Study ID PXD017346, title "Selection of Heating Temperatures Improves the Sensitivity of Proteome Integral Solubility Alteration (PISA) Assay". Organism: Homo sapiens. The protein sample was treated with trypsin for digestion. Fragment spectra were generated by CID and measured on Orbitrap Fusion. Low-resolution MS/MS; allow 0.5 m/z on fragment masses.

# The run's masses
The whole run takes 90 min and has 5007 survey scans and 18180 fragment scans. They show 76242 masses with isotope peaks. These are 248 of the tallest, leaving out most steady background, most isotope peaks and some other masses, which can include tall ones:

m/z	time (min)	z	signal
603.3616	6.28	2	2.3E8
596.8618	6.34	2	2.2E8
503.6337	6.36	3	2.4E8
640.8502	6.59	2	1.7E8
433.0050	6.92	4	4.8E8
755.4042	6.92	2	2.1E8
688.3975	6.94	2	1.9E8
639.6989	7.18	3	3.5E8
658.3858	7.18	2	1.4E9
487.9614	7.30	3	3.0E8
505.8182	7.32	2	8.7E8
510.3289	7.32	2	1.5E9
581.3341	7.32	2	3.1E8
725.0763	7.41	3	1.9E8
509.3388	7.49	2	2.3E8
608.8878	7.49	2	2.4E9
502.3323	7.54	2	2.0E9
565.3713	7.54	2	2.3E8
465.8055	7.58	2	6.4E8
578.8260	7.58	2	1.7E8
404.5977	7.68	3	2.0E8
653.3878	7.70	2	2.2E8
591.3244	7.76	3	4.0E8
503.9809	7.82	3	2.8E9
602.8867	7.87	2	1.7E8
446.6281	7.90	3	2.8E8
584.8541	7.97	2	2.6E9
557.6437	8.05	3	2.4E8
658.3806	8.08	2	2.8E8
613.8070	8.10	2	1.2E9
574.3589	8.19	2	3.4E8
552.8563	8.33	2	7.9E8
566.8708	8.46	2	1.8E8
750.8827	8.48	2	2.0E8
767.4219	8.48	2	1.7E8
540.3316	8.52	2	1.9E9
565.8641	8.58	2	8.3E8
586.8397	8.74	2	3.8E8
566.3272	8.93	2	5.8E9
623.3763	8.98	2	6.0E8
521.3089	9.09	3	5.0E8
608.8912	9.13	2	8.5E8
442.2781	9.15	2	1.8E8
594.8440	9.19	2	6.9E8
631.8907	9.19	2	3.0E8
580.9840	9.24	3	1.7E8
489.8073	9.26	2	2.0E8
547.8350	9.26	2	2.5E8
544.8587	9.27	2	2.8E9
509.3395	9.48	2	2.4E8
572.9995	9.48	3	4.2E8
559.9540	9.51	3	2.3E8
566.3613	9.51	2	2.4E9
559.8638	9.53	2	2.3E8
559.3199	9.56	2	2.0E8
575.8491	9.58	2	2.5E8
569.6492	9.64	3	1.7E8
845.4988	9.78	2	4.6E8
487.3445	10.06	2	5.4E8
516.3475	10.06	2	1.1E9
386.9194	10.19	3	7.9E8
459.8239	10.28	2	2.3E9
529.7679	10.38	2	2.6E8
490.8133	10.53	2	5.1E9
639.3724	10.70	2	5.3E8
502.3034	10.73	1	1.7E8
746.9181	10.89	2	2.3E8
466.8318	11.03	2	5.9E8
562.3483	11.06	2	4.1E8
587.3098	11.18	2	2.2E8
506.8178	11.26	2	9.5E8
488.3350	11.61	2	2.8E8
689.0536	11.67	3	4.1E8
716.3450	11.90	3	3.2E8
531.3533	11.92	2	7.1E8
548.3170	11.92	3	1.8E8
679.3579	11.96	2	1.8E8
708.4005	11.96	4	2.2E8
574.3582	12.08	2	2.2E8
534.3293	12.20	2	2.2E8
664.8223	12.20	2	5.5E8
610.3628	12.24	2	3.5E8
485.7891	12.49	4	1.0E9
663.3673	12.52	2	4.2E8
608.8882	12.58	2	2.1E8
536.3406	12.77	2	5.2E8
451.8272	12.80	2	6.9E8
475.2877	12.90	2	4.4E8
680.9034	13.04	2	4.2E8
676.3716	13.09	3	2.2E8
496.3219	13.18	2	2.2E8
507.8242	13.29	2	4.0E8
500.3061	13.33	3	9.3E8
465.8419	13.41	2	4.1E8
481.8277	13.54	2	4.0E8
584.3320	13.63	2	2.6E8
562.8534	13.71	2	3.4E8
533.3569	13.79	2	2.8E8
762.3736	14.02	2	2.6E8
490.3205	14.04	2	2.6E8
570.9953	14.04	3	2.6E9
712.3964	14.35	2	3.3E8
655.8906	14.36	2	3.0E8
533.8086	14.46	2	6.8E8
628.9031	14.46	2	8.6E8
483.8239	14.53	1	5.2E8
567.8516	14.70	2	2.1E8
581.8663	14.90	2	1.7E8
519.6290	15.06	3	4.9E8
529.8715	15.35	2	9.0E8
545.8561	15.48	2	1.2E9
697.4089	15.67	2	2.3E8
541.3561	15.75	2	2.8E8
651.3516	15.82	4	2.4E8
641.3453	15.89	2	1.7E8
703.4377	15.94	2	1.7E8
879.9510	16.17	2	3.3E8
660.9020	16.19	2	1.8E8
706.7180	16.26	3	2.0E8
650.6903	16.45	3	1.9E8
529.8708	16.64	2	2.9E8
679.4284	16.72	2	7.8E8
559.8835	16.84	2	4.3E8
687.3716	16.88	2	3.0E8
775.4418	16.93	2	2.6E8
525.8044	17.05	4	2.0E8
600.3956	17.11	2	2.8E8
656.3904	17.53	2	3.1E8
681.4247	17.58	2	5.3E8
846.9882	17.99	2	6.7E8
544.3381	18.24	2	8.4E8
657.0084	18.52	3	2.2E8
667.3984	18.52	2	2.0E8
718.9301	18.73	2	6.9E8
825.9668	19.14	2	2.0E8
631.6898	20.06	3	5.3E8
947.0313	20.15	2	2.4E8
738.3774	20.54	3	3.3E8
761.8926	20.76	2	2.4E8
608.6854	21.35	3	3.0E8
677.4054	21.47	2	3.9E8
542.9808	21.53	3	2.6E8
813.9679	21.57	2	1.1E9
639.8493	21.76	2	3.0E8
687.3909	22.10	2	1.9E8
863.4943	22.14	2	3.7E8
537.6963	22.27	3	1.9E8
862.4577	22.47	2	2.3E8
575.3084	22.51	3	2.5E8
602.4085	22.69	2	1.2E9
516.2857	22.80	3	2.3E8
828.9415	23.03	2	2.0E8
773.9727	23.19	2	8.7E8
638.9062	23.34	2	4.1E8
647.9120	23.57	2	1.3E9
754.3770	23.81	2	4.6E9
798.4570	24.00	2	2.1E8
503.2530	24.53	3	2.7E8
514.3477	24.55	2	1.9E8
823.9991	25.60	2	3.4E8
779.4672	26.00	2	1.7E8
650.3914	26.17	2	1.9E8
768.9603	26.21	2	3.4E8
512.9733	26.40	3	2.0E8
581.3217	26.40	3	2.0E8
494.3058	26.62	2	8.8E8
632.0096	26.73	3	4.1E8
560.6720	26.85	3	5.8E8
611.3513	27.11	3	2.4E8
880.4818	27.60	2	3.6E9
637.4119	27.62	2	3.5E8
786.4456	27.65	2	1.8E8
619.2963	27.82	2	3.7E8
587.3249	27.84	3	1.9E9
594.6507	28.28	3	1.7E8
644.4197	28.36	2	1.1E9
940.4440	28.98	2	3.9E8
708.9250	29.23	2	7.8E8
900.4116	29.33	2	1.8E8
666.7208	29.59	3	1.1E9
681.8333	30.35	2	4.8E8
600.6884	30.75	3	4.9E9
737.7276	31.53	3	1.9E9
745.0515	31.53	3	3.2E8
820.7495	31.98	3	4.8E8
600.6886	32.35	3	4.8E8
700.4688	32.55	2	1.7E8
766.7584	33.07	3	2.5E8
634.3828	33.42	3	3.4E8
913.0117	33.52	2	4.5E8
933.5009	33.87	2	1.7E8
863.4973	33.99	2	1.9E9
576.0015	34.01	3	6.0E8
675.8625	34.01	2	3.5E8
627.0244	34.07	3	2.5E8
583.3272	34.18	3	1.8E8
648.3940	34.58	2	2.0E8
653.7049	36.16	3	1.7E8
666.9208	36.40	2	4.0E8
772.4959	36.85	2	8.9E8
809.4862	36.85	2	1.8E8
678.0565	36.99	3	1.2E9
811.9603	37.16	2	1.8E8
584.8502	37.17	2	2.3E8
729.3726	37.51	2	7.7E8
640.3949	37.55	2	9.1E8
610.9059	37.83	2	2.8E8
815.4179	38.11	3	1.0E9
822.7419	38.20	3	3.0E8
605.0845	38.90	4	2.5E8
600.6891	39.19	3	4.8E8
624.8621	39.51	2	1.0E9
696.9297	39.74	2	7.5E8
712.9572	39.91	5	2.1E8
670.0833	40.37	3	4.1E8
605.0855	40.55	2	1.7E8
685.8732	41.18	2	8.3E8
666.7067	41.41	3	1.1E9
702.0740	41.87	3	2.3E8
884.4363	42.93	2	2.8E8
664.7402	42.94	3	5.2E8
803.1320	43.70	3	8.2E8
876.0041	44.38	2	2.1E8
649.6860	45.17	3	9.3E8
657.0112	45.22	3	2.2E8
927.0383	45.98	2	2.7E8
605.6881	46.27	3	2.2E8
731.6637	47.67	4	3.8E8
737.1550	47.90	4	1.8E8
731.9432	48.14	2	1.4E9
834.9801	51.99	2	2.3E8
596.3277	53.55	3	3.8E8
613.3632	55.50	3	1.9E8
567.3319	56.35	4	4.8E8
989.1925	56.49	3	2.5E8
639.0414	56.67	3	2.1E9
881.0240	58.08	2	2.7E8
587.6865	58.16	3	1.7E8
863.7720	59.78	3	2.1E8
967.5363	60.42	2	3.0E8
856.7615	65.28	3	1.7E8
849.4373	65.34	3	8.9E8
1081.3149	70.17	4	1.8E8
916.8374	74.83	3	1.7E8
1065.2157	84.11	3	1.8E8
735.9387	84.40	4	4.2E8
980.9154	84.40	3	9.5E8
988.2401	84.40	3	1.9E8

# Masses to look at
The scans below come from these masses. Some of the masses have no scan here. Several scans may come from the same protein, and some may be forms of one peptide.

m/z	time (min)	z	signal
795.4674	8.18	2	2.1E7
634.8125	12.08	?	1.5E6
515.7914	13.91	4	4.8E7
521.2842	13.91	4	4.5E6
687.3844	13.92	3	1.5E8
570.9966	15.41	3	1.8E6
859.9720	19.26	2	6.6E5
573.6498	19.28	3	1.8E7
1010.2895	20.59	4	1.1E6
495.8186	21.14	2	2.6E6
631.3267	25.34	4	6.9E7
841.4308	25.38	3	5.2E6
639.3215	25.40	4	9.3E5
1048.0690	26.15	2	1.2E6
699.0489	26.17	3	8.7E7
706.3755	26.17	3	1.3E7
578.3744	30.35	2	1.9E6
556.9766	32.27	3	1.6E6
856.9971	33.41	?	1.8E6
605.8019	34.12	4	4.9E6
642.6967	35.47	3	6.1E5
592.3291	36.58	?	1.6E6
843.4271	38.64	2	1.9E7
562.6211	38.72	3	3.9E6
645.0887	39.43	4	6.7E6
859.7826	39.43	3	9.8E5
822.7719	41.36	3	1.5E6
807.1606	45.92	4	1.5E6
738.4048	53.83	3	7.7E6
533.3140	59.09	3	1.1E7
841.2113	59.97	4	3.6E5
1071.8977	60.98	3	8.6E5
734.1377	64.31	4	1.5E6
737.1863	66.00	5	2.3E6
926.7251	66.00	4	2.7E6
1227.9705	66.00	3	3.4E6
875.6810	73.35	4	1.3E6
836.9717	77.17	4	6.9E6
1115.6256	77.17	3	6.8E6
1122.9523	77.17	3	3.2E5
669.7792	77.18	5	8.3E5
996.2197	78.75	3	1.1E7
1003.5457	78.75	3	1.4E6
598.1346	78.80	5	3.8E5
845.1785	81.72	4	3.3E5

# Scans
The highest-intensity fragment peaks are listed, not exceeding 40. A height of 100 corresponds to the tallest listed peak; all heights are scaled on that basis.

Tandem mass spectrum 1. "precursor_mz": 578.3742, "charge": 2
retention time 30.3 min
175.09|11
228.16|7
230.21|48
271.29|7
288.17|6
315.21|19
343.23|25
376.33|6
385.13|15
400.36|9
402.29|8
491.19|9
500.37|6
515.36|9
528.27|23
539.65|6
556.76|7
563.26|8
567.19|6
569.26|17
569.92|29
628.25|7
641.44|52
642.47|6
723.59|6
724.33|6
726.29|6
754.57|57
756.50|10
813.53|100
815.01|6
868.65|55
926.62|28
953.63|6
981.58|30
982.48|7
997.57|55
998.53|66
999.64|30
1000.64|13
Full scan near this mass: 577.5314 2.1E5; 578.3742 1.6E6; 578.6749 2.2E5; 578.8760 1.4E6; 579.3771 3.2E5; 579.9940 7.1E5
Annotation:
175.09,y1
288.17,y2
402.29,y3
515.36,y4
628.25,y5
756.50,y6
813.53,y7
343.23,b1
400.36,b2
528.27,b3
641.44,b4
754.57,b5
868.65,b6
981.58,b7
271.29,y2-NH3
385.13,y3-NH3
315.21,a1
500.37,a3
953.63,a7
569.26,parent-H2O^2+
642.47,b4 M+1
982.48,b7 M+1
Sequence: [+229.1629]-IGQLINLR (prob. 0.99)
Protein: Leucine-rich repeat protein 1 (LRR1, Q96L50)

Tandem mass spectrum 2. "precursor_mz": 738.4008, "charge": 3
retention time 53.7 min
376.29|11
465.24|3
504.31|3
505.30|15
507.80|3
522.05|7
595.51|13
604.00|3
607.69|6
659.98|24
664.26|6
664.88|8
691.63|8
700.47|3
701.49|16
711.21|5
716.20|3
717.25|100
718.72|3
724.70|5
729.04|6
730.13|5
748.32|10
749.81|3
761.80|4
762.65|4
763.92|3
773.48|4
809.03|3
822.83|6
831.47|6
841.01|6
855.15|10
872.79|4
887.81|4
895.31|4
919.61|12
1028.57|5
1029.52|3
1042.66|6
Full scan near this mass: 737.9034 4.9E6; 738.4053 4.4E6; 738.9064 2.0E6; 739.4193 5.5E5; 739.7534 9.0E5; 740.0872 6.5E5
Annotation:
376.29,y1
505.30,y2
748.32,y4
895.31,y5
1042.66,b7
522.05,b7^2+
595.51,b8^2+
659.98,b9^2+
855.15,b12^2+
919.61,b13^2+
Sequence: [+229.1629]-RELLMGIFEM[+15.9949]GWEK[+229.1629] (prob. 0.99)
Protein: Probable ATP-dependent RNA helicase DDX6 (DDX6, P26196)

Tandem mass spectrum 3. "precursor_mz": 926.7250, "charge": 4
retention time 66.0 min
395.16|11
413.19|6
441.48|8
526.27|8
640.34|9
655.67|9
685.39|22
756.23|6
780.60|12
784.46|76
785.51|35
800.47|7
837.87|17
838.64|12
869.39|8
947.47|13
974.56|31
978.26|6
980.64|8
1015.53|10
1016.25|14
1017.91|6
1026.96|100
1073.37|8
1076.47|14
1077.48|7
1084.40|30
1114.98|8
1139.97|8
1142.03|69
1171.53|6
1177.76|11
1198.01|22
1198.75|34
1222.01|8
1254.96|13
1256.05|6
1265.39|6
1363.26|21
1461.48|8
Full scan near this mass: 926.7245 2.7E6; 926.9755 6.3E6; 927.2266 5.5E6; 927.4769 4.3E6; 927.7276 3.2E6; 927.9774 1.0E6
Annotation:
526.27,y4
640.34,y6
800.47,y7
947.47,y8
1076.47,y9
1015.53,y20^2+
1084.40,y21^2+
1198.01,y23^2+
1254.96,y24^2+
974.56,y28^3+
685.39,b5
784.46,b6
980.64,b8
1265.39,b24^2+
785.51,b6 M+1
1077.48,y9 M+1
Sequence: [+229.1629]-VVSIGVPVSELLDDPSGPAGSLTSVEFC[+57.0215]GGTHLR with a sodium ion in place of a proton (+21.982 Da) (unlocalised) (prob. 0.40) or something unlisted (prob. 0.60)
Protein: Alanine--tRNA ligase, cytoplasmic (AARS1, P49588), if the peptide is right

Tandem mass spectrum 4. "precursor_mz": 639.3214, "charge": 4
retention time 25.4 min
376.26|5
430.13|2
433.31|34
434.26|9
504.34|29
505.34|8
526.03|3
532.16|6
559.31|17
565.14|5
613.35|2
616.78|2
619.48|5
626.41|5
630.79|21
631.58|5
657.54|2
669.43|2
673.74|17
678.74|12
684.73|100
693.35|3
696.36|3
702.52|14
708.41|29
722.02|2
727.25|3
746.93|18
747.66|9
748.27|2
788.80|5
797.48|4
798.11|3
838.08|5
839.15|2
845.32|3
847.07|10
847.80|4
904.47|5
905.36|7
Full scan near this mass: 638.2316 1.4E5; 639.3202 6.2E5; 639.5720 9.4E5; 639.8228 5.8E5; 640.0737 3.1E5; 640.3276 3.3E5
Annotation:
376.26,y1
433.31,y2
504.34,y3
616.78,b9^2+
673.74,b10^2+
746.93,b11^2+
797.48,b12^2+
847.07,b13^2+
904.47,b14^2+
434.26,y2 M+1
505.34,y3 M+1
Sequence: [+229.1629]-M[+15.9949]HSPQTSAM[+15.9949]LFTVDNEAGK[+229.1629] (prob. 0.98)
Protein: Alanine--tRNA ligase, cytoplasmic (AARS1, P49588)

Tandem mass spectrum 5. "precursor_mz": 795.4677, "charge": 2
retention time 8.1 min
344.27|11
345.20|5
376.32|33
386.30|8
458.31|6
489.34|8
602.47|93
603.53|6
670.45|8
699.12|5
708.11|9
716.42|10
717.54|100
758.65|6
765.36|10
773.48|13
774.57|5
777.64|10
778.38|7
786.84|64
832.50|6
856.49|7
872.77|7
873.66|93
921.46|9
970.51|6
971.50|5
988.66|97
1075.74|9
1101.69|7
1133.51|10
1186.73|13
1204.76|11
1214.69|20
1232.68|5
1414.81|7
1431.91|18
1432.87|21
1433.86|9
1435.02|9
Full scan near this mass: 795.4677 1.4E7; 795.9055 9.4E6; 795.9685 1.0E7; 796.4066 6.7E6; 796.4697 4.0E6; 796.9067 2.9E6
Annotation:
376.32,y1
489.34,y2
602.47,y3
717.54,y4
832.50,y5
1075.74,y8
1204.76,y9
386.30,b1
758.65,b5
873.66,b6
988.66,b7
1101.69,b8
1214.69,b9
670.45,b4-NH3
856.49,b6-NH3
970.51,b7-H2O
1186.73,y9-H2O or a9
786.84,parent-H2O^2+
603.53,y3 M+1
Sequence: [+229.1629]-REATADDLIK[+229.1629] (prob. 0.99)
Protein: DNA damage-binding protein 1 (DDB1, Q16531)

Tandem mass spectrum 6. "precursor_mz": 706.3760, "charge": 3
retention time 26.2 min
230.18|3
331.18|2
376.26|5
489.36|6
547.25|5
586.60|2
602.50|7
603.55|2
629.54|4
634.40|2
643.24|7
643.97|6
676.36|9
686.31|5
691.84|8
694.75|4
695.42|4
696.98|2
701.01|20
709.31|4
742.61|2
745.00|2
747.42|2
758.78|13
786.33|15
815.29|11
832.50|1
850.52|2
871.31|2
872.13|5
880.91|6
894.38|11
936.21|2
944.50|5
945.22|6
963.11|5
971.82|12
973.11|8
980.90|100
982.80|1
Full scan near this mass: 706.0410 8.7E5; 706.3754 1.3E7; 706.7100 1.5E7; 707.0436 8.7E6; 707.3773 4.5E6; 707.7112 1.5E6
Annotation: -
Sequence: unknown

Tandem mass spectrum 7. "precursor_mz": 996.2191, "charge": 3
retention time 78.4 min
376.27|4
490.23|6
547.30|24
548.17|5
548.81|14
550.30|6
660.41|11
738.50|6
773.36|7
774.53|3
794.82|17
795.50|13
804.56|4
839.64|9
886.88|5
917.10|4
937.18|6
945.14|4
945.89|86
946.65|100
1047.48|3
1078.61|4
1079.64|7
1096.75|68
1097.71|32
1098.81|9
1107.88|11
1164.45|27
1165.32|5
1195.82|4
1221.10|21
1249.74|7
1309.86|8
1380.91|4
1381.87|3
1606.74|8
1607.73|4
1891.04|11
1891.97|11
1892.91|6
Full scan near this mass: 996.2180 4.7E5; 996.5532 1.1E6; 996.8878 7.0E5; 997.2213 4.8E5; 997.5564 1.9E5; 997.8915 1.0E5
Annotation:
376.27,y1
490.23,y2
547.30,y3
660.41,y4
773.36,y5
1096.75,y8
548.81,y8^2+
1195.82,y9
1309.86,y10
1380.91,y11
1047.48,b7
1606.74,b12
839.64,b13^2+
1891.04,b15
945.89,b15^2+
1107.88,b18^2+
1164.45,b19^2+
1221.10,b20^2+
1078.61,y8-H2O
1079.64,y8-NH3
794.82,b12-H2O^2+
937.18,b15-H2O^2+
548.17,y3 M+1
774.53,y5 M+1
1097.71,y8 M+1
1381.87,y11 M+1
1607.73,b12 M+1
1891.97,b15 M+1
Sequence: [+229.1629]-EELDSLMTDETIANVPILILGNK[+229.1629] (prob. 0.99)
Protein: Small COPII coat GTPase SAR1B (SAR1B, Q9Y6B6)

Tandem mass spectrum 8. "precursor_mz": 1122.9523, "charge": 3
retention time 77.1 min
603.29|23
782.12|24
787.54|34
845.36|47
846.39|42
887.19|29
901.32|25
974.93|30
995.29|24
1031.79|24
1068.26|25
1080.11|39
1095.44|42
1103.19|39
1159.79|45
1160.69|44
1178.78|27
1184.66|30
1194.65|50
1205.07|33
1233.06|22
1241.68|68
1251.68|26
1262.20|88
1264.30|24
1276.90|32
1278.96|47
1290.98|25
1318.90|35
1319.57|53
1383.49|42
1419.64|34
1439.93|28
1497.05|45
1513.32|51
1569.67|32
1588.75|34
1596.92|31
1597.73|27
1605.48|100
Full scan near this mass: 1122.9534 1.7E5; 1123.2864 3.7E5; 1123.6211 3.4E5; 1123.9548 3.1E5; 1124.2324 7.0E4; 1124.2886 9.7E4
Annotation: -
Sequence: no confident match

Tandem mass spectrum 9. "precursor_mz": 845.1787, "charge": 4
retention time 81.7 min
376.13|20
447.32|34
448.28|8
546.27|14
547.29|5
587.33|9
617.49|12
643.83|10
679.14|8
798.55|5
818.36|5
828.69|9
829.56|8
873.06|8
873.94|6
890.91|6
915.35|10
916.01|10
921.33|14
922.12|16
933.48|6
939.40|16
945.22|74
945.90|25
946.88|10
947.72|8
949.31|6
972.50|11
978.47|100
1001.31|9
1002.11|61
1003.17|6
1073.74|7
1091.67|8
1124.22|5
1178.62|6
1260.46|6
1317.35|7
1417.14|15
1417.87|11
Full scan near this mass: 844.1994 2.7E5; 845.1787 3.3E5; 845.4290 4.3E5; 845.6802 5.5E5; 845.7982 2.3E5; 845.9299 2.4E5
Annotation: -
Sequence: not identified

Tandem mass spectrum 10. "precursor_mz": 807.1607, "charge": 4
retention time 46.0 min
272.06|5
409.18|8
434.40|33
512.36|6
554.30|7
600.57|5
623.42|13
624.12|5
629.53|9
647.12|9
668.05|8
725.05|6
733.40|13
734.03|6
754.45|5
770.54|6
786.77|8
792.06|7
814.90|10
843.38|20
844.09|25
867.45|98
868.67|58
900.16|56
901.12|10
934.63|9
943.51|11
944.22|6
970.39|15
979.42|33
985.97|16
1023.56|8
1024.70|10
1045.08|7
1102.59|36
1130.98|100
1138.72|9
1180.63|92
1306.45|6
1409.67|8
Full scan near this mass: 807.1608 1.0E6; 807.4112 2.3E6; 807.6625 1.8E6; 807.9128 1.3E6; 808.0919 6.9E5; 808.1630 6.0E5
Annotation:
272.06,y2
409.18,y3
623.42,y5
770.54,y6
867.45,y7
434.40,y7^2+
1023.56,y9
512.36,y9^2+
1138.72,y10
1024.70,y19^2+
1306.45,y24^2+
554.30,b7^2+
733.40,b11^2+
814.90,b12^2+
843.38,b13^2+
900.16,b14^2+
943.51,b15^2+
979.42,b16^2+
1130.98,b19^2+
668.05,b10-H2O^2+
934.63,b15-H2O^2+
970.39,b16-H2O^2+ or b16-NH3^2+
Sequence: [+229.1629]-RNDSIYEASSLYGISAMDGVPFTLHPR (prob. 0.99)
Protein: Multivesicular body subunit 12A (MVB12A, Q96EY5)

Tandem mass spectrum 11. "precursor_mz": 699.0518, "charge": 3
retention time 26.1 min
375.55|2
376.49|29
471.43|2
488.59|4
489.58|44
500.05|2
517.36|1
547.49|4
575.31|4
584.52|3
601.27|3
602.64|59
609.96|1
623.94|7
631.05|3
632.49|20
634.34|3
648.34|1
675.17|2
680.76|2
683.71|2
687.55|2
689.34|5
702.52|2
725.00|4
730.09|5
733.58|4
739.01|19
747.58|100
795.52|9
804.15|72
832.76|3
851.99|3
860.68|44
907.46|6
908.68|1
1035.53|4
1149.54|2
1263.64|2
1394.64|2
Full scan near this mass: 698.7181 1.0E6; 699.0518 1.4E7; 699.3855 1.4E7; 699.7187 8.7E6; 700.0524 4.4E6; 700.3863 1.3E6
Annotation:
376.49,y1
489.58,y2
602.64,y3
832.76,y5
675.17,y9^2+
547.49,b3
1035.53,b7
575.31,b8^2+
632.49,b9^2+
804.15,b12^2+
860.68,b13^2+
584.52,y3-H2O
747.58,b5 or b11^2+
Sequence: [+229.1629]-TSESLC[+57.0215]QNNMVILK[+229.1629] (prob. 0.90)
Protein: Exportin-1 (XPO1, O14980)

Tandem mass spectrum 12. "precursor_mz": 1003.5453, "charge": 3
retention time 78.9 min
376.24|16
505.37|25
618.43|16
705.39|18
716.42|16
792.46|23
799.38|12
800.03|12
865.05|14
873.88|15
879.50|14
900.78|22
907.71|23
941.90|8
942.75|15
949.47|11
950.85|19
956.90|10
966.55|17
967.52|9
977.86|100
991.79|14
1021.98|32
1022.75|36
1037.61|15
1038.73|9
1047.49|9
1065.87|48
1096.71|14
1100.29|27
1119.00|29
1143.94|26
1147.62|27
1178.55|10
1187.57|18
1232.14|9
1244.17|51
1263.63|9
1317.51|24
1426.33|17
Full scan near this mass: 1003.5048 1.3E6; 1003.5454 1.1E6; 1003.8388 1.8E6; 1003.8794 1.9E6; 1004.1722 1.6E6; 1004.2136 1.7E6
Annotation:
376.24,y1
1096.71,y8
873.88,y14^2+
1147.62,y19^2+
716.42,b4
1047.49,b7
1263.63,b9
907.71,b14^2+
956.90,b15^2+
1119.00,b18^2+
1232.14,b20^2+
Sequence: [+229.1629]-EELDSLMTDETIANVPILILGNK[+229.1629] + a sodium ion in place of a proton (+21.982 Da) (site open) (prob. 0.40) or something unlisted (prob. 0.60)
Protein: Small COPII coat GTPase SAR1B (SAR1B, Q9Y6B6), if the peptide is right

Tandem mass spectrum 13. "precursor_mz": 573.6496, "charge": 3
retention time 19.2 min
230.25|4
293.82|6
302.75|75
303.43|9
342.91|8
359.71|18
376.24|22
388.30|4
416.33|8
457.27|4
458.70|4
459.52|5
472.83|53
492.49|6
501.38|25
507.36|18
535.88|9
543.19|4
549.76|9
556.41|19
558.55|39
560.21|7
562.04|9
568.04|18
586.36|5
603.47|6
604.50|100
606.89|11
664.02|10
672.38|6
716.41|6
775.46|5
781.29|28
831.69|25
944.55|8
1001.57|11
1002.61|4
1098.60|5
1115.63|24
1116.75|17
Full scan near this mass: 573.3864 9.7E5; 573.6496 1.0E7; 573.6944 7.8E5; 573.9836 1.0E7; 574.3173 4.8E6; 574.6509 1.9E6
Annotation:
376.24,y1
507.36,y2
604.50,y3
302.75,y3^2+
359.71,y4^2+
775.46,y5
388.30,y5^2+
457.27,b2
556.41,b3
716.41,b4
416.33,b5^2+
944.55,b6
472.83,b6^2+
1001.57,b7
501.38,b7^2+
1115.63,b8
558.55,b8^2+
606.89,b9^2+
586.36,y3-H2O
492.49,b7-H2O^2+
1098.60,b8-NH3
568.04,parent-H2O^3+
1002.61,b7 M+1
1116.75,b8 M+1
Sequence: [+229.1629]-QVVC[+57.0215]DLGNPMK[+229.1629] (prob. 0.99)
Protein: Integrin alpha-V (ITGAV, P06756)

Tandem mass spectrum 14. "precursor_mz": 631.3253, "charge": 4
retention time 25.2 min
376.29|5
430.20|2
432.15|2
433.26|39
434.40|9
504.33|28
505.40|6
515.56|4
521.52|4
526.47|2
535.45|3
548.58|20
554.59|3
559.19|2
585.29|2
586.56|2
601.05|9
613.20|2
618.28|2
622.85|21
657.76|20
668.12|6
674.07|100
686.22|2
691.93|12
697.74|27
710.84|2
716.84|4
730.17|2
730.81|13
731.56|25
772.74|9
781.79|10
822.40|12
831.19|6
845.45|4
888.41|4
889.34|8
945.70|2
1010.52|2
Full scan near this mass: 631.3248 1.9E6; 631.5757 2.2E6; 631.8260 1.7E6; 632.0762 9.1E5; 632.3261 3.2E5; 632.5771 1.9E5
Against scan 4, the neutral mass is about 31.98 Da lighter. The peaks in common include that scan's y1, y2 and y3. Shifted by that mass, divided by the ion's charge: scan 4's b9^2+ to 601.05, b10^2+ to 657.76, b11^2+ to 730.81, b12^2+ to 781.79, b13^2+ to 831.19.
Annotation:
376.29,y1
433.26,y2
504.33,y3
585.29,b3
535.45,b8^2+
601.05,b9^2+
657.76,b10^2+
730.81,b11^2+
781.79,b12^2+
831.19,b13^2+
888.41,b14^2+
945.70,b15^2+
845.45,y6-NH3
772.74,b12-H2O^2+ or b12-NH3^2+
822.40,b13-NH3^2+ or b13-H2O^2+
434.40,y2 M+1
505.40,y3 M+1
Sequence: [+229.1629]-MHSPQTSAMLFTVDNEAGK[+229.1629] (prob. 0.99)
Protein: Alanine--tRNA ligase, cytoplasmic (AARS1, P49588)

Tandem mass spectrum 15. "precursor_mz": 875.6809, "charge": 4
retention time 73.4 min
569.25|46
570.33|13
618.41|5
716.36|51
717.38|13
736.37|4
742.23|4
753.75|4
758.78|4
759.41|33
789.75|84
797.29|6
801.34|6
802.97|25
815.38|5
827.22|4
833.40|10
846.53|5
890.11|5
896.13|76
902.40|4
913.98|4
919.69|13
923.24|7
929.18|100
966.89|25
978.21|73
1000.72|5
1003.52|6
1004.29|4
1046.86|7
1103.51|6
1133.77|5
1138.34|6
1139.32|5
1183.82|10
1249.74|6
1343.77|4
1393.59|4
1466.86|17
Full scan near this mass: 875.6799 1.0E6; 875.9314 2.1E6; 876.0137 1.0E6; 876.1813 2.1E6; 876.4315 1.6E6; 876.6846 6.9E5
Annotation:
569.25,y5
716.36,y6
815.38,y7
1003.52,y9
923.24,y23^3+
902.40,b14^2+
966.89,b15^2+
1103.51,b17^2+
1183.82,b18^2+
618.41,b4-H2O
570.33,y5 M+1
717.38,y6 M+1
Sequence: [+229.1629]-VPLPPELVEQFGHMQC[+57.0215]NC[+57.0215]MMGVFPPISR (prob. 0.90)
Protein: Nuclear pore complex protein Nup155 (NUP155, O75694)

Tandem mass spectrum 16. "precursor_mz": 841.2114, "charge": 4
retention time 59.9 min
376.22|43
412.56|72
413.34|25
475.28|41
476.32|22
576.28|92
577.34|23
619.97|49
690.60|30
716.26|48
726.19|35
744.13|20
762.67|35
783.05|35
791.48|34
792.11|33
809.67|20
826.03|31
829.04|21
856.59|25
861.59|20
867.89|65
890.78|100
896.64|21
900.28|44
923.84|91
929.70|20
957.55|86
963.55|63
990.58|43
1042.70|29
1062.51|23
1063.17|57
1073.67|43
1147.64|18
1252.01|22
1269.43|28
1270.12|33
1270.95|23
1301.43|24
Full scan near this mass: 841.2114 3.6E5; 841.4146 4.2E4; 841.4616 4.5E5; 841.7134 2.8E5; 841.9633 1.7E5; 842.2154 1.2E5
Annotation:
376.22,y1
475.28,y2
576.28,y3
861.59,y6
990.58,y7
792.11,y12^2+
856.59,y13^2+
900.28,y14^2+
1042.70,y17^2+
1270.12,y21^2+
690.60,b10^2+
726.19,b11^2+
826.03,b13^2+
890.78,b14^2+
1073.67,b17^2+
577.34,y3 M+1
Sequence: [+229.1629]-RPLIDQVVQTALSETQDPEEVSVTVK[+229.1629], carrying a sodium ion in place of a proton (+21.982 Da) at an undetermined site (prob. 0.90)
Protein: Clathrin heavy chain 1 (CLTC, Q00610)

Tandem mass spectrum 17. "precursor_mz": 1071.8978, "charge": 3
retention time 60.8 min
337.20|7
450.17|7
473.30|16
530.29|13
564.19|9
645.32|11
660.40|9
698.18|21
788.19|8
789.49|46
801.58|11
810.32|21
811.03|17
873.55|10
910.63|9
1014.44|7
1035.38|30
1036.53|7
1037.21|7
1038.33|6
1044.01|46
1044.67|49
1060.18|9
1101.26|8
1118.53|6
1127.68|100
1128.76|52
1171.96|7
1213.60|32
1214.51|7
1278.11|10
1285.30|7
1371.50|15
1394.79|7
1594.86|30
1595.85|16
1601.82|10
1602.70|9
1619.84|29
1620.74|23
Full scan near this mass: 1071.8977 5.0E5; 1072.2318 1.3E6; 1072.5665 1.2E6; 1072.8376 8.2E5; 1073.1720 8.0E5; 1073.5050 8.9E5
Annotation: -
Sequence: unknown

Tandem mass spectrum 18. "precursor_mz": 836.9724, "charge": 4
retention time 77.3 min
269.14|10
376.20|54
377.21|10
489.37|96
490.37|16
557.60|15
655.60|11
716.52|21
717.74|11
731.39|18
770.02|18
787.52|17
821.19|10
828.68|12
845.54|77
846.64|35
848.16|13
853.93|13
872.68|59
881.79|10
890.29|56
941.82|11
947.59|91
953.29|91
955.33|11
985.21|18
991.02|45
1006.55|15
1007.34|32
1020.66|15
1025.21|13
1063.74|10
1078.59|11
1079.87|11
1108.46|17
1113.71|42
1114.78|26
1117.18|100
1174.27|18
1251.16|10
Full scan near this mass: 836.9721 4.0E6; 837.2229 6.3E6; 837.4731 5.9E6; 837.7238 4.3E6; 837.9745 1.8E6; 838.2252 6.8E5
Annotation:
376.20,y1
489.37,y2
716.52,y4
787.52,y5
1251.16,y20^2+
731.39,b5
845.54,b6
1113.71,b9
655.60,b11^2+
890.29,b15^2+
377.21,y1 M+1
490.37,y2 M+1
846.64,b6 M+1
1114.78,b9 M+1
Sequence: [+229.1629]-ISTSLNPGNPVNNQIFLQEYVANLLK[+229.1629] (prob. 0.90)
Protein: Exportin-1 (XPO1, O14980)

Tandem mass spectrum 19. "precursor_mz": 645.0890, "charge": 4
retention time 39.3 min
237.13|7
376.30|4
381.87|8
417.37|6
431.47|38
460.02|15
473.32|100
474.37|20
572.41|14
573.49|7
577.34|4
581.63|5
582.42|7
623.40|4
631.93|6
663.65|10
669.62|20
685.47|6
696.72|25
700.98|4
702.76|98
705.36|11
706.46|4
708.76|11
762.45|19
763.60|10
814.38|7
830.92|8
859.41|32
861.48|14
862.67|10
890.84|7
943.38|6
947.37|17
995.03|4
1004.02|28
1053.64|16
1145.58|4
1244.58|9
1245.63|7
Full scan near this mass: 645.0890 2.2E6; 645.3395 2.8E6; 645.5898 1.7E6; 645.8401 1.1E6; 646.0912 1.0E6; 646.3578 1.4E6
Annotation:
376.30,y1
473.32,y2
237.13,y2^2+
572.41,y3
685.47,y4
708.76,y10^2+
859.41,y13^2+
577.34,b3
705.36,b4
762.45,b5
381.87,b5^2+
861.48,b6
431.47,b6^2+
460.02,b7^2+
890.84,b14^2+
947.37,b15^2+
1145.58,b9-NH3
474.37,y2 M+1
573.49,y3 M+1
706.46,b4 M+1
763.60,b5 M+1
862.67,b6 M+1
Sequence: [+229.1629]-VTFQGVGDEEDEDEIIVPK[+229.1629] (prob. 0.99)
Protein: CD2 antigen cytoplasmic tail-binding protein 2 (CD2BP2, O95400)

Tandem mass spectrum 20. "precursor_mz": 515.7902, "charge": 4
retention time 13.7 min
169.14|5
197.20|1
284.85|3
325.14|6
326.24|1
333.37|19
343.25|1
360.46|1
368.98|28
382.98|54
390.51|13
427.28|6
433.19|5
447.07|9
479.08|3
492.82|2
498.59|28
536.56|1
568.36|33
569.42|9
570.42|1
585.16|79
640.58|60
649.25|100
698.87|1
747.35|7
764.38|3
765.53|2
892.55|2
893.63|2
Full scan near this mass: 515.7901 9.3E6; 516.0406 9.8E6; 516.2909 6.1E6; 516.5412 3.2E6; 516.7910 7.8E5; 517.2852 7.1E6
Annotation:
479.08,y6^2+
585.16,y8^2+
390.51,y8^3+
649.25,y9^2+
433.19,y9^3+
498.59,y11^3+
343.25,b1
568.36,b3
284.85,b3^2+
333.37,b4^2+
764.38,b5
382.98,b5^2+
892.55,b6
447.07,b6^2+
569.42,b3 M+1
765.53,b5 M+1
Sequence: [+229.1629]-LPQPVQPDPVSHC[+57.0215]K[+229.1629] (prob. 0.90)
Protein: Integrin beta-1 (ITGB1, P05556)

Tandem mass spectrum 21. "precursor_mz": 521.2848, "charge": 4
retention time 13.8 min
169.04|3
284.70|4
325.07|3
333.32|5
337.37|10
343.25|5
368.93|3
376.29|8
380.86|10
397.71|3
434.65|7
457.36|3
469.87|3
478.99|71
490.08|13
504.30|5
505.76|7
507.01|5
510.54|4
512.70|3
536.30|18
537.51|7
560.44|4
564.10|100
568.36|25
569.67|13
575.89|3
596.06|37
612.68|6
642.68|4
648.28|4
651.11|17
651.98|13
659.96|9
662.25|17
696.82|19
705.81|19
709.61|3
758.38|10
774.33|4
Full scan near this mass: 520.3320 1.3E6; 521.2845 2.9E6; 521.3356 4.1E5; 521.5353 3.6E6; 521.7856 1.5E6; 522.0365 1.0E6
Compared with scan 20, this peptide measures about 21.98 Da heavier. Recurring here: scan 20's b1, b3 and y6^2+. Shifted by that mass, divided by the ion's charge: that scan's y8^2+ to 596.06, y9^2+ to 659.96.
Annotation:
376.29,y1
536.30,y2
337.37,y3^2+
380.86,y4^2+
478.99,y6^2+
596.06,y8^2+
659.96,y9^2+
709.61,y10^2+
758.38,y11^2+
343.25,b1
568.36,b3
564.10,b8^2+
662.25,b10^2+
705.81,b11^2+
Sequence: [+229.1629]-LPQPVQPDPVSHC[+57.0215]K[+229.1629] with a sodium ion in place of a proton (+21.982 Da); the site is not settled (prob. 0.90)
Protein: Integrin beta-1 (ITGB1, P05556)

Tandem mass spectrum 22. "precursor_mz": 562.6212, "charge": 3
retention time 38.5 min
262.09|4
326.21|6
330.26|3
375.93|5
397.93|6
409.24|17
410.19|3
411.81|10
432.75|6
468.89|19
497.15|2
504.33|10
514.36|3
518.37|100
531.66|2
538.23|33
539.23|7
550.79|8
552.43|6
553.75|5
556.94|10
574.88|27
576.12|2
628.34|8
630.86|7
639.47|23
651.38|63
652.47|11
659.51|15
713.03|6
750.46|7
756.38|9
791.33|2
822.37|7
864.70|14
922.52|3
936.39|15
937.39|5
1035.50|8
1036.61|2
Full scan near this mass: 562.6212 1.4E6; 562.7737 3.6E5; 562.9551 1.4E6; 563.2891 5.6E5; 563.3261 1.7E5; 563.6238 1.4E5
Annotation:
262.09,y2
409.24,y3
538.23,y4
651.38,y5
326.21,y5^2+
750.46,y6
375.93,y6^2+
432.75,y7^2+
514.36,y8^2+
822.37,b4
411.81,b4^2+
936.39,b5
468.89,b5^2+
1035.50,b6
518.37,b6^2+
574.88,b7^2+
639.47,b8^2+
713.03,b9^2+
756.38,b10^2+
556.94,parent-H2O^3+
410.19,y3 M+1
539.23,y4 M+1
652.47,y5 M+1
937.39,b5 M+1
1036.61,b6 M+1
Sequence: [+229.1629]-DQWYNVLEFSR (prob. 0.99)
Protein: DCN1-like protein 5 (DCUN1D5, Q9BTE7)

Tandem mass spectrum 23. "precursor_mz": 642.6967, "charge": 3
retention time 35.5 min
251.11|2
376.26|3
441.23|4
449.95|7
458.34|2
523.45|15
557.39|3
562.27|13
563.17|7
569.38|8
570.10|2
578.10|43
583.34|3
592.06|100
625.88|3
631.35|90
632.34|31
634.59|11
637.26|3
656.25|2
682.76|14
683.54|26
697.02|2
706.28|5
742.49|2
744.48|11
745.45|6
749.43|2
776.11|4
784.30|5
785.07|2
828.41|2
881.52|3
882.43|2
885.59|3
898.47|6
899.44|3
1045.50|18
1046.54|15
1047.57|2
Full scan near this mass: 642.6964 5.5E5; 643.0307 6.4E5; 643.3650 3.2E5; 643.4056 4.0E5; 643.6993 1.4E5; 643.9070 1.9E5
Annotation:
376.26,y1
562.27,y2
631.35,y3
744.48,y4
881.52,y5
557.39,b3
656.25,b4
784.30,b5
898.47,b6
449.95,b6^2+
1045.50,b7
523.45,b7^2+
592.06,b8^2+
682.76,b10^2+
776.11,b11^2+
632.34,y3 M+1
745.45,y4 M+1
899.44,b6 M+1
1046.54,b7 M+1
Sequence: [+229.1629]-NVNVQNFHIS[-18.0106]WK[+229.1629] (prob. 0.90)
Protein: Alpha-actinin-4 (ACTN4, O43707)

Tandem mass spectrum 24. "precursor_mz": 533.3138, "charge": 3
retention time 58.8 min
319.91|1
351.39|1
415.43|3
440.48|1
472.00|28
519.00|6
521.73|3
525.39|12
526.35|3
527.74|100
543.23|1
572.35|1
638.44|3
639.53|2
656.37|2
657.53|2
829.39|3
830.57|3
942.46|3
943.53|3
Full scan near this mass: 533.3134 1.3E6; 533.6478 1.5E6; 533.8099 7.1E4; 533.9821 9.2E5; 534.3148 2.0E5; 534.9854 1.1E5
Annotation: -
Sequence: unassigned

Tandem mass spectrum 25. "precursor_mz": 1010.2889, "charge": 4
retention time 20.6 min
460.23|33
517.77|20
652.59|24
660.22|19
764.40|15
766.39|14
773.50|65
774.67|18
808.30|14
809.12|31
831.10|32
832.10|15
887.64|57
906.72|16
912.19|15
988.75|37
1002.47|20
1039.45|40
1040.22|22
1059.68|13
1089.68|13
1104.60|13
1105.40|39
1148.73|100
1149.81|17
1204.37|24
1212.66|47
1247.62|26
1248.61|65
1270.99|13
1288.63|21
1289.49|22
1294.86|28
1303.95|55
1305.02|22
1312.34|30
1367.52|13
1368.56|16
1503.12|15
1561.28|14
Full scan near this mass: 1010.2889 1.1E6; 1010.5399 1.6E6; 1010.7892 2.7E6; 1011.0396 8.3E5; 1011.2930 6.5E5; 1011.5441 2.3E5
Annotation:
460.23,y3^2+
517.77,y4^2+
1303.95,y7
652.59,y7^2+
831.10,y8^2+
988.75,y11^2+
1039.45,y12^2+
1104.60,y13^2+
1212.66,y15^2+
1247.62,y16^2+
1089.68,y23^3+
660.22,b4
773.50,b5
1002.47,b7
1059.68,b8
1288.63,b10
1368.56,b21^2+
1503.12,b24^2+
887.64,b6 or y9^2+
774.67,b5 M+1
1305.02,y7 M+1
Sequence: [+229.1629]-NTNTINN[+0.9840]GTQQQAQSMTTTIK[+229.1629]PGDDWK[+229.1629]K[+229.1629] (prob. 0.75) or [+229.1629]-NTNTIN[+0.9840]NGTQQQAQSMTTTIK[+229.1629]PGDDWK[+229.1629]K[+229.1629] (prob. 0.10) or [+229.1629]-N[+0.9840]TNTINNGTQQQAQSMTTTIK[+229.1629]PGDDWK[+229.1629]K[+229.1629] (prob. 0.05)
The site of the modification is ambiguous.
Protein: Probable ATP-dependent RNA helicase DDX6 (DDX6, P26196)

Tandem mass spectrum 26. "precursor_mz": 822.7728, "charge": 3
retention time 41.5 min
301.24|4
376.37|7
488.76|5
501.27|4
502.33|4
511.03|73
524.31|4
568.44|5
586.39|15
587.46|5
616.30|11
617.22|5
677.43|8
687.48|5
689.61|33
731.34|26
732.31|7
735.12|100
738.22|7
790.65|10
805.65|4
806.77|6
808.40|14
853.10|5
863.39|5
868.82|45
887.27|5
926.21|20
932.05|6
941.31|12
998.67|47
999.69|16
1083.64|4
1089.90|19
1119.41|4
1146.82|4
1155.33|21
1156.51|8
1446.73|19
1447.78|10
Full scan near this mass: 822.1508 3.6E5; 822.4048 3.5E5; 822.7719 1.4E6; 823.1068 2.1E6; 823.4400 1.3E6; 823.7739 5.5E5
Annotation: -
Sequence: not identified

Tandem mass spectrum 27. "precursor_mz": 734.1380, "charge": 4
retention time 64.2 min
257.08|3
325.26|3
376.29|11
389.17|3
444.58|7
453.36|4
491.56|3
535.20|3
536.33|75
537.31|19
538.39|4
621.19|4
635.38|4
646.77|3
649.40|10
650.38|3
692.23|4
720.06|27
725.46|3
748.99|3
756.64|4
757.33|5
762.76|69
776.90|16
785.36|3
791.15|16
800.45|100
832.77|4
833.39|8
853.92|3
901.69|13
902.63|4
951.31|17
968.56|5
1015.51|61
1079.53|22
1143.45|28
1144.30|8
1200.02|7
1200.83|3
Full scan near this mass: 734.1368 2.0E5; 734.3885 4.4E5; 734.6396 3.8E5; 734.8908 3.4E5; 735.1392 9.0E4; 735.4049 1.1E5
Annotation:
376.29,y1
536.33,y2
649.40,y3
325.26,y3^2+
389.17,y4^2+
453.36,y5^2+
635.38,y8^2+
720.06,b10^2+
833.39,b12^2+
901.69,b13^2+
951.31,b14^2+
1079.53,b16^2+
1143.45,b17^2+
1015.51,b15^2+ or y6-H2O
537.31,y2 M+1
650.38,y3 M+1
Sequence: [+229.1629]-TEAAFSYYEFLLHVQQQIC[+57.0215]K[+229.1629] (prob. 0.99)
Protein: Protein transport protein Sec24B (SEC24B, O95487)

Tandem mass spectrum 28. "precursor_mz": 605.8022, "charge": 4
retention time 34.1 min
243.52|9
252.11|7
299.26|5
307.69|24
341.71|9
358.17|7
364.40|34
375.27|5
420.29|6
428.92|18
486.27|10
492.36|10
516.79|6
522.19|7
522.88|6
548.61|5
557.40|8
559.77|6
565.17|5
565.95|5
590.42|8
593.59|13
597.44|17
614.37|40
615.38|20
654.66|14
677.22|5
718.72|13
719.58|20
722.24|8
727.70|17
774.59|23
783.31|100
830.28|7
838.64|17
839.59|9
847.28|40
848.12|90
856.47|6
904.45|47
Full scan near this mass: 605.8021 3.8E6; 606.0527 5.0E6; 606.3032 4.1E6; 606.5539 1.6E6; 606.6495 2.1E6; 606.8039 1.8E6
Annotation:
677.22,y5
516.79,y8^2+
590.42,y9^2+
654.66,y10^2+
718.72,y11^2+
783.31,y12^2+
847.28,y13^2+
358.17,b1
486.27,b2
614.37,b3
307.69,b3^2+
364.40,b4^2+
856.47,b5
428.92,b5^2+
557.40,b7^2+
838.64,y13-H2O^2+ or b5-H2O
615.38,b3 M+1
Sequence: [+229.1629]-QQQLEQEQFHAFEEMIR (prob. 0.99)
Protein: STAM-binding protein (STAMBP, O95630)

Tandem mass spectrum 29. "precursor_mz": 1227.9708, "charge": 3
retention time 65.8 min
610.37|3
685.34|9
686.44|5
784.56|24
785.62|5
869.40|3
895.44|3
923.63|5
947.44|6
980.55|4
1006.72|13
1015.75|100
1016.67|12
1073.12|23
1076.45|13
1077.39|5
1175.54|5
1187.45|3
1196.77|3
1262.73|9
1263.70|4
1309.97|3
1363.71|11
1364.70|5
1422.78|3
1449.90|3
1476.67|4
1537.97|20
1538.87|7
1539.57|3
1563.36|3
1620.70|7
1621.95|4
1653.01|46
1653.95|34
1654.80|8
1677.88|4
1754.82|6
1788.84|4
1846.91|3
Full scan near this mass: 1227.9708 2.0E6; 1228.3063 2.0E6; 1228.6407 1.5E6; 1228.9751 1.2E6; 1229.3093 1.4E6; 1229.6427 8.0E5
Annotation:
947.44,y8
1076.45,y9
1175.54,y10
1262.73,y11
1363.71,y12
1476.67,y13
1620.70,y15
1788.84,y17
923.63,y18^2+
1015.75,y20^2+
1073.12,y21^2+
1187.45,y23^2+
1449.90,y28^2+
685.34,b5
784.56,b6
980.55,b8
1196.77,b10
1309.97,b11
1422.78,b12
1537.97,b13
1653.01,b14
1006.72,y20-H2O^2+
686.44,b5 M+1
785.62,b6 M+1
1077.39,y9 M+1
1263.70,y11 M+1
1364.70,y12 M+1
1538.87,b13 M+1
1653.95,b14 M+1
Sequence: [+229.1629]-VVSIGVPVSELLDDPSGPAGSLTSVEFC[+57.0215]GGTHLR (prob. 0.99)
Protein: Alanine--tRNA ligase, cytoplasmic (AARS1, P49588)

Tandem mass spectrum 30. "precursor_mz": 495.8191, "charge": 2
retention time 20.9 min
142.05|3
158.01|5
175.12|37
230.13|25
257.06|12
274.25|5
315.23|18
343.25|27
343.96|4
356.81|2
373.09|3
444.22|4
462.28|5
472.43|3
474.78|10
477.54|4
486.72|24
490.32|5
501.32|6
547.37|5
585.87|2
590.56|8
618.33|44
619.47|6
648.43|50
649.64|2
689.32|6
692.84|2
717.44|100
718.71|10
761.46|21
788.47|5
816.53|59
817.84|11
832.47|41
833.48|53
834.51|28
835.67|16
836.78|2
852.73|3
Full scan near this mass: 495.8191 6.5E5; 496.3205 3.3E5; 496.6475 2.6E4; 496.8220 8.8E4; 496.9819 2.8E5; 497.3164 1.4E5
Annotation:
175.12,y1
274.25,y2
444.22,y4
501.32,y5
648.43,y6
343.25,b1
490.32,b2
547.37,b3
618.33,b4
717.44,b5
816.53,b6
158.01,y1-NH3
472.43,b2-H2O
315.23,a1
462.28,a2
788.47,a6
486.72,parent-H2O^2+
619.47,b4 M+1
Sequence: [+229.1629]-LFGAVVR (prob. 0.99)
Protein: BTB/POZ domain-containing protein 1 (BTBD1, Q9H0C5)

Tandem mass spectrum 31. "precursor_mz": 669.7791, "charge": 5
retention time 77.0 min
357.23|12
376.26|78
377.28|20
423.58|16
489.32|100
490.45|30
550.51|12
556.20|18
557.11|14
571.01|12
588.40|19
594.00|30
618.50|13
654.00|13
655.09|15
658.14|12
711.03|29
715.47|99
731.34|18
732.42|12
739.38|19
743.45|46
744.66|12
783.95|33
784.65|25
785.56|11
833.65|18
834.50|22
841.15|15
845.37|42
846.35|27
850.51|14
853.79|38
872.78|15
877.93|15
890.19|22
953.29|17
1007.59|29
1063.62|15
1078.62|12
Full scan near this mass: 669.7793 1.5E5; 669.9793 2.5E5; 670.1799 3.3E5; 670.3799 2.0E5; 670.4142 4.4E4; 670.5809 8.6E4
The same neutral mass as scan 18, at another charge and at about the same time. Shared peaks include scan 18's b5, b6, b15^2+, y1 and y2.
Annotation:
376.26,y1
489.32,y2
654.00,y9^2+
783.95,y11^2+
618.50,b4
731.34,b5
845.37,b6
833.65,b14^2+
890.19,b15^2+
377.28,y1 M+1
490.45,y2 M+1
846.35,b6 M+1
Sequence: [+229.1629]-ISTSLNPGNPVNNQIFLQEYVANLLK[+229.1629] (prob. 0.90)
Protein: Exportin-1 (XPO1, O14980)

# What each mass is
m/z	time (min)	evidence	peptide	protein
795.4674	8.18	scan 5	[+229.1629]-REATADDLIK[+229.1629]	DDB1
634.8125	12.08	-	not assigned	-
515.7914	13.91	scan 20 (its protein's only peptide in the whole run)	[+229.1629]-LPQPVQPDPVSHC[+57.0215]K[+229.1629]	ITGB1 (rests on one peptide)
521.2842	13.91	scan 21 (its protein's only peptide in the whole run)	[+229.1629]-LPQPVQPDPVSHC[+57.0215]K[+229.1629] plus a sodium ion in place of a proton (+21.982 Da), site not determined	ITGB1 (rests on one peptide)
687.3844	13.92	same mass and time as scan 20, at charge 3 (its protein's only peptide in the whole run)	[+229.1629]-LPQPVQPDPVSHC[+57.0215]K[+229.1629]	ITGB1 (rests on one peptide)
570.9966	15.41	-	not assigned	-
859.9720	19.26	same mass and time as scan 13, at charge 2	[+229.1629]-QVVC[+57.0215]DLGNPMK[+229.1629]	ITGAV
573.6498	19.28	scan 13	[+229.1629]-QVVC[+57.0215]DLGNPMK[+229.1629]	ITGAV
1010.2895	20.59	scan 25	[+229.1629]-NTNTINN[+0.9840]GTQQQAQSMTTTIK[+229.1629]PGDDWK[+229.1629]K[+229.1629] (site uncertain)	DDX6
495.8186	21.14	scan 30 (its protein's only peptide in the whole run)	[+229.1629]-LFGAVVR	BTBD1 (rests on one peptide)
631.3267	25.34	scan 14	[+229.1629]-MHSPQTSAMLFTVDNEAGK[+229.1629]	AARS1
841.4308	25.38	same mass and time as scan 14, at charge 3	[+229.1629]-MHSPQTSAMLFTVDNEAGK[+229.1629]	AARS1
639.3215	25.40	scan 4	[+229.1629]-M[+15.9949]HSPQTSAM[+15.9949]LFTVDNEAGK[+229.1629]	AARS1
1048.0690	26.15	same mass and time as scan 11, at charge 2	[+229.1629]-TSESLC[+57.0215]QNNMVILK[+229.1629]	XPO1
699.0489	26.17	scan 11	[+229.1629]-TSESLC[+57.0215]QNNMVILK[+229.1629]	XPO1
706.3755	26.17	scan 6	not assigned	-
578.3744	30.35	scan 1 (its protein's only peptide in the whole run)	[+229.1629]-IGQLINLR	LRR1 (rests on one peptide)
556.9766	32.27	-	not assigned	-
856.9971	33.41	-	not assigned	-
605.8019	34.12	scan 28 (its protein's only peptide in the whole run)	[+229.1629]-QQQLEQEQFHAFEEMIR	STAMBP (rests on one peptide)
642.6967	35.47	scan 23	[+229.1629]-NVNVQNFHIS[-18.0106]WK[+229.1629]	ACTN4
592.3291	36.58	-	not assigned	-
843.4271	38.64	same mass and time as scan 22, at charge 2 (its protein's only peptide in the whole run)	[+229.1629]-DQWYNVLEFSR	DCUN1D5 (rests on one peptide)
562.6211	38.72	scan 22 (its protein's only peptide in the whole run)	[+229.1629]-DQWYNVLEFSR	DCUN1D5 (rests on one peptide)
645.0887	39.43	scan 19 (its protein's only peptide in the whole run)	[+229.1629]-VTFQGVGDEEDEDEIIVPK[+229.1629]	CD2BP2 (rests on one peptide)
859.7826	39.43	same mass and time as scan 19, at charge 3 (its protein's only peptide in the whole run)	[+229.1629]-VTFQGVGDEEDEDEIIVPK[+229.1629]	CD2BP2 (rests on one peptide)
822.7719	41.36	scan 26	not assigned	-
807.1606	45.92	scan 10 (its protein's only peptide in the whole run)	[+229.1629]-RNDSIYEASSLYGISAMDGVPFTLHPR	MVB12A (rests on one peptide)
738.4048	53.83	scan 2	[+229.1629]-RELLMGIFEM[+15.9949]GWEK[+229.1629]	DDX6
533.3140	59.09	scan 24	not assigned	-
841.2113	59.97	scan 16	[+229.1629]-RPLIDQVVQTALSETQDPEEVSVTVK[+229.1629] and a sodium ion in place of a proton (+21.982 Da), position not fixed by the fragments	CLTC
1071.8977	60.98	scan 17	not assigned	-
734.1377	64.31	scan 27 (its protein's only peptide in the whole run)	[+229.1629]-TEAAFSYYEFLLHVQQQIC[+57.0215]K[+229.1629]	SEC24B (rests on one peptide)
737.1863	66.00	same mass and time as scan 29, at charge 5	[+229.1629]-VVSIGVPVSELLDDPSGPAGSLTSVEFC[+57.0215]GGTHLR	AARS1
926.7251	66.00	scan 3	[+229.1629]-VVSIGVPVSELLDDPSGPAGSLTSVEFC[+57.0215]GGTHLR with a sodium ion in place of a proton (+21.982 Da) (unlocalised) (only a guess)	AARS1, if the peptide is right
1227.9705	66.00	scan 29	[+229.1629]-VVSIGVPVSELLDDPSGPAGSLTSVEFC[+57.0215]GGTHLR	AARS1
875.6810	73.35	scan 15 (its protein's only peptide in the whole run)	[+229.1629]-VPLPPELVEQFGHMQC[+57.0215]NC[+57.0215]MMGVFPPISR	NUP155 (rests on one peptide)
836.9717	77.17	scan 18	[+229.1629]-ISTSLNPGNPVNNQIFLQEYVANLLK[+229.1629]	XPO1
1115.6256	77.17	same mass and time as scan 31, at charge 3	[+229.1629]-ISTSLNPGNPVNNQIFLQEYVANLLK[+229.1629]	XPO1
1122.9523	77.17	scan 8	not assigned	-
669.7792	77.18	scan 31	[+229.1629]-ISTSLNPGNPVNNQIFLQEYVANLLK[+229.1629]	XPO1
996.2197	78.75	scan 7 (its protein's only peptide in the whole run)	[+229.1629]-EELDSLMTDETIANVPILILGNK[+229.1629]	SAR1B (rests on one peptide)
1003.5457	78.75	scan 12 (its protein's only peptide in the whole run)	[+229.1629]-EELDSLMTDETIANVPILILGNK[+229.1629], carrying a sodium ion in place of a proton (+21.982 Da) at an undetermined site (only a guess)	SAR1B, if the peptide is right (rests on one peptide)
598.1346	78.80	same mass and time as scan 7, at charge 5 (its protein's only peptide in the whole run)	[+229.1629]-EELDSLMTDETIANVPILILGNK[+229.1629]	SAR1B (rests on one peptide)
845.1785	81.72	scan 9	not assigned	-

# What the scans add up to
- Scans 2 and 25: 2 peptides of Probable ATP-dependent RNA helicase DDX6 (DDX6, P26196). These scans cover residues 47-74 and 105-118 of its 483 residues.
- Scans 4, 14 and 29: 2 peptides of Alanine--tRNA ligase, cytoplasmic (AARS1, P49588). These scans cover residues 696-729 and 880-898 of its 968 residues. Scan 3 may belong here too.
- Scans 11, 18 and 31: 2 peptides of Exportin-1 (XPO1, O14980). These scans cover residues 159-172 and 958-983 of its 1071 residues.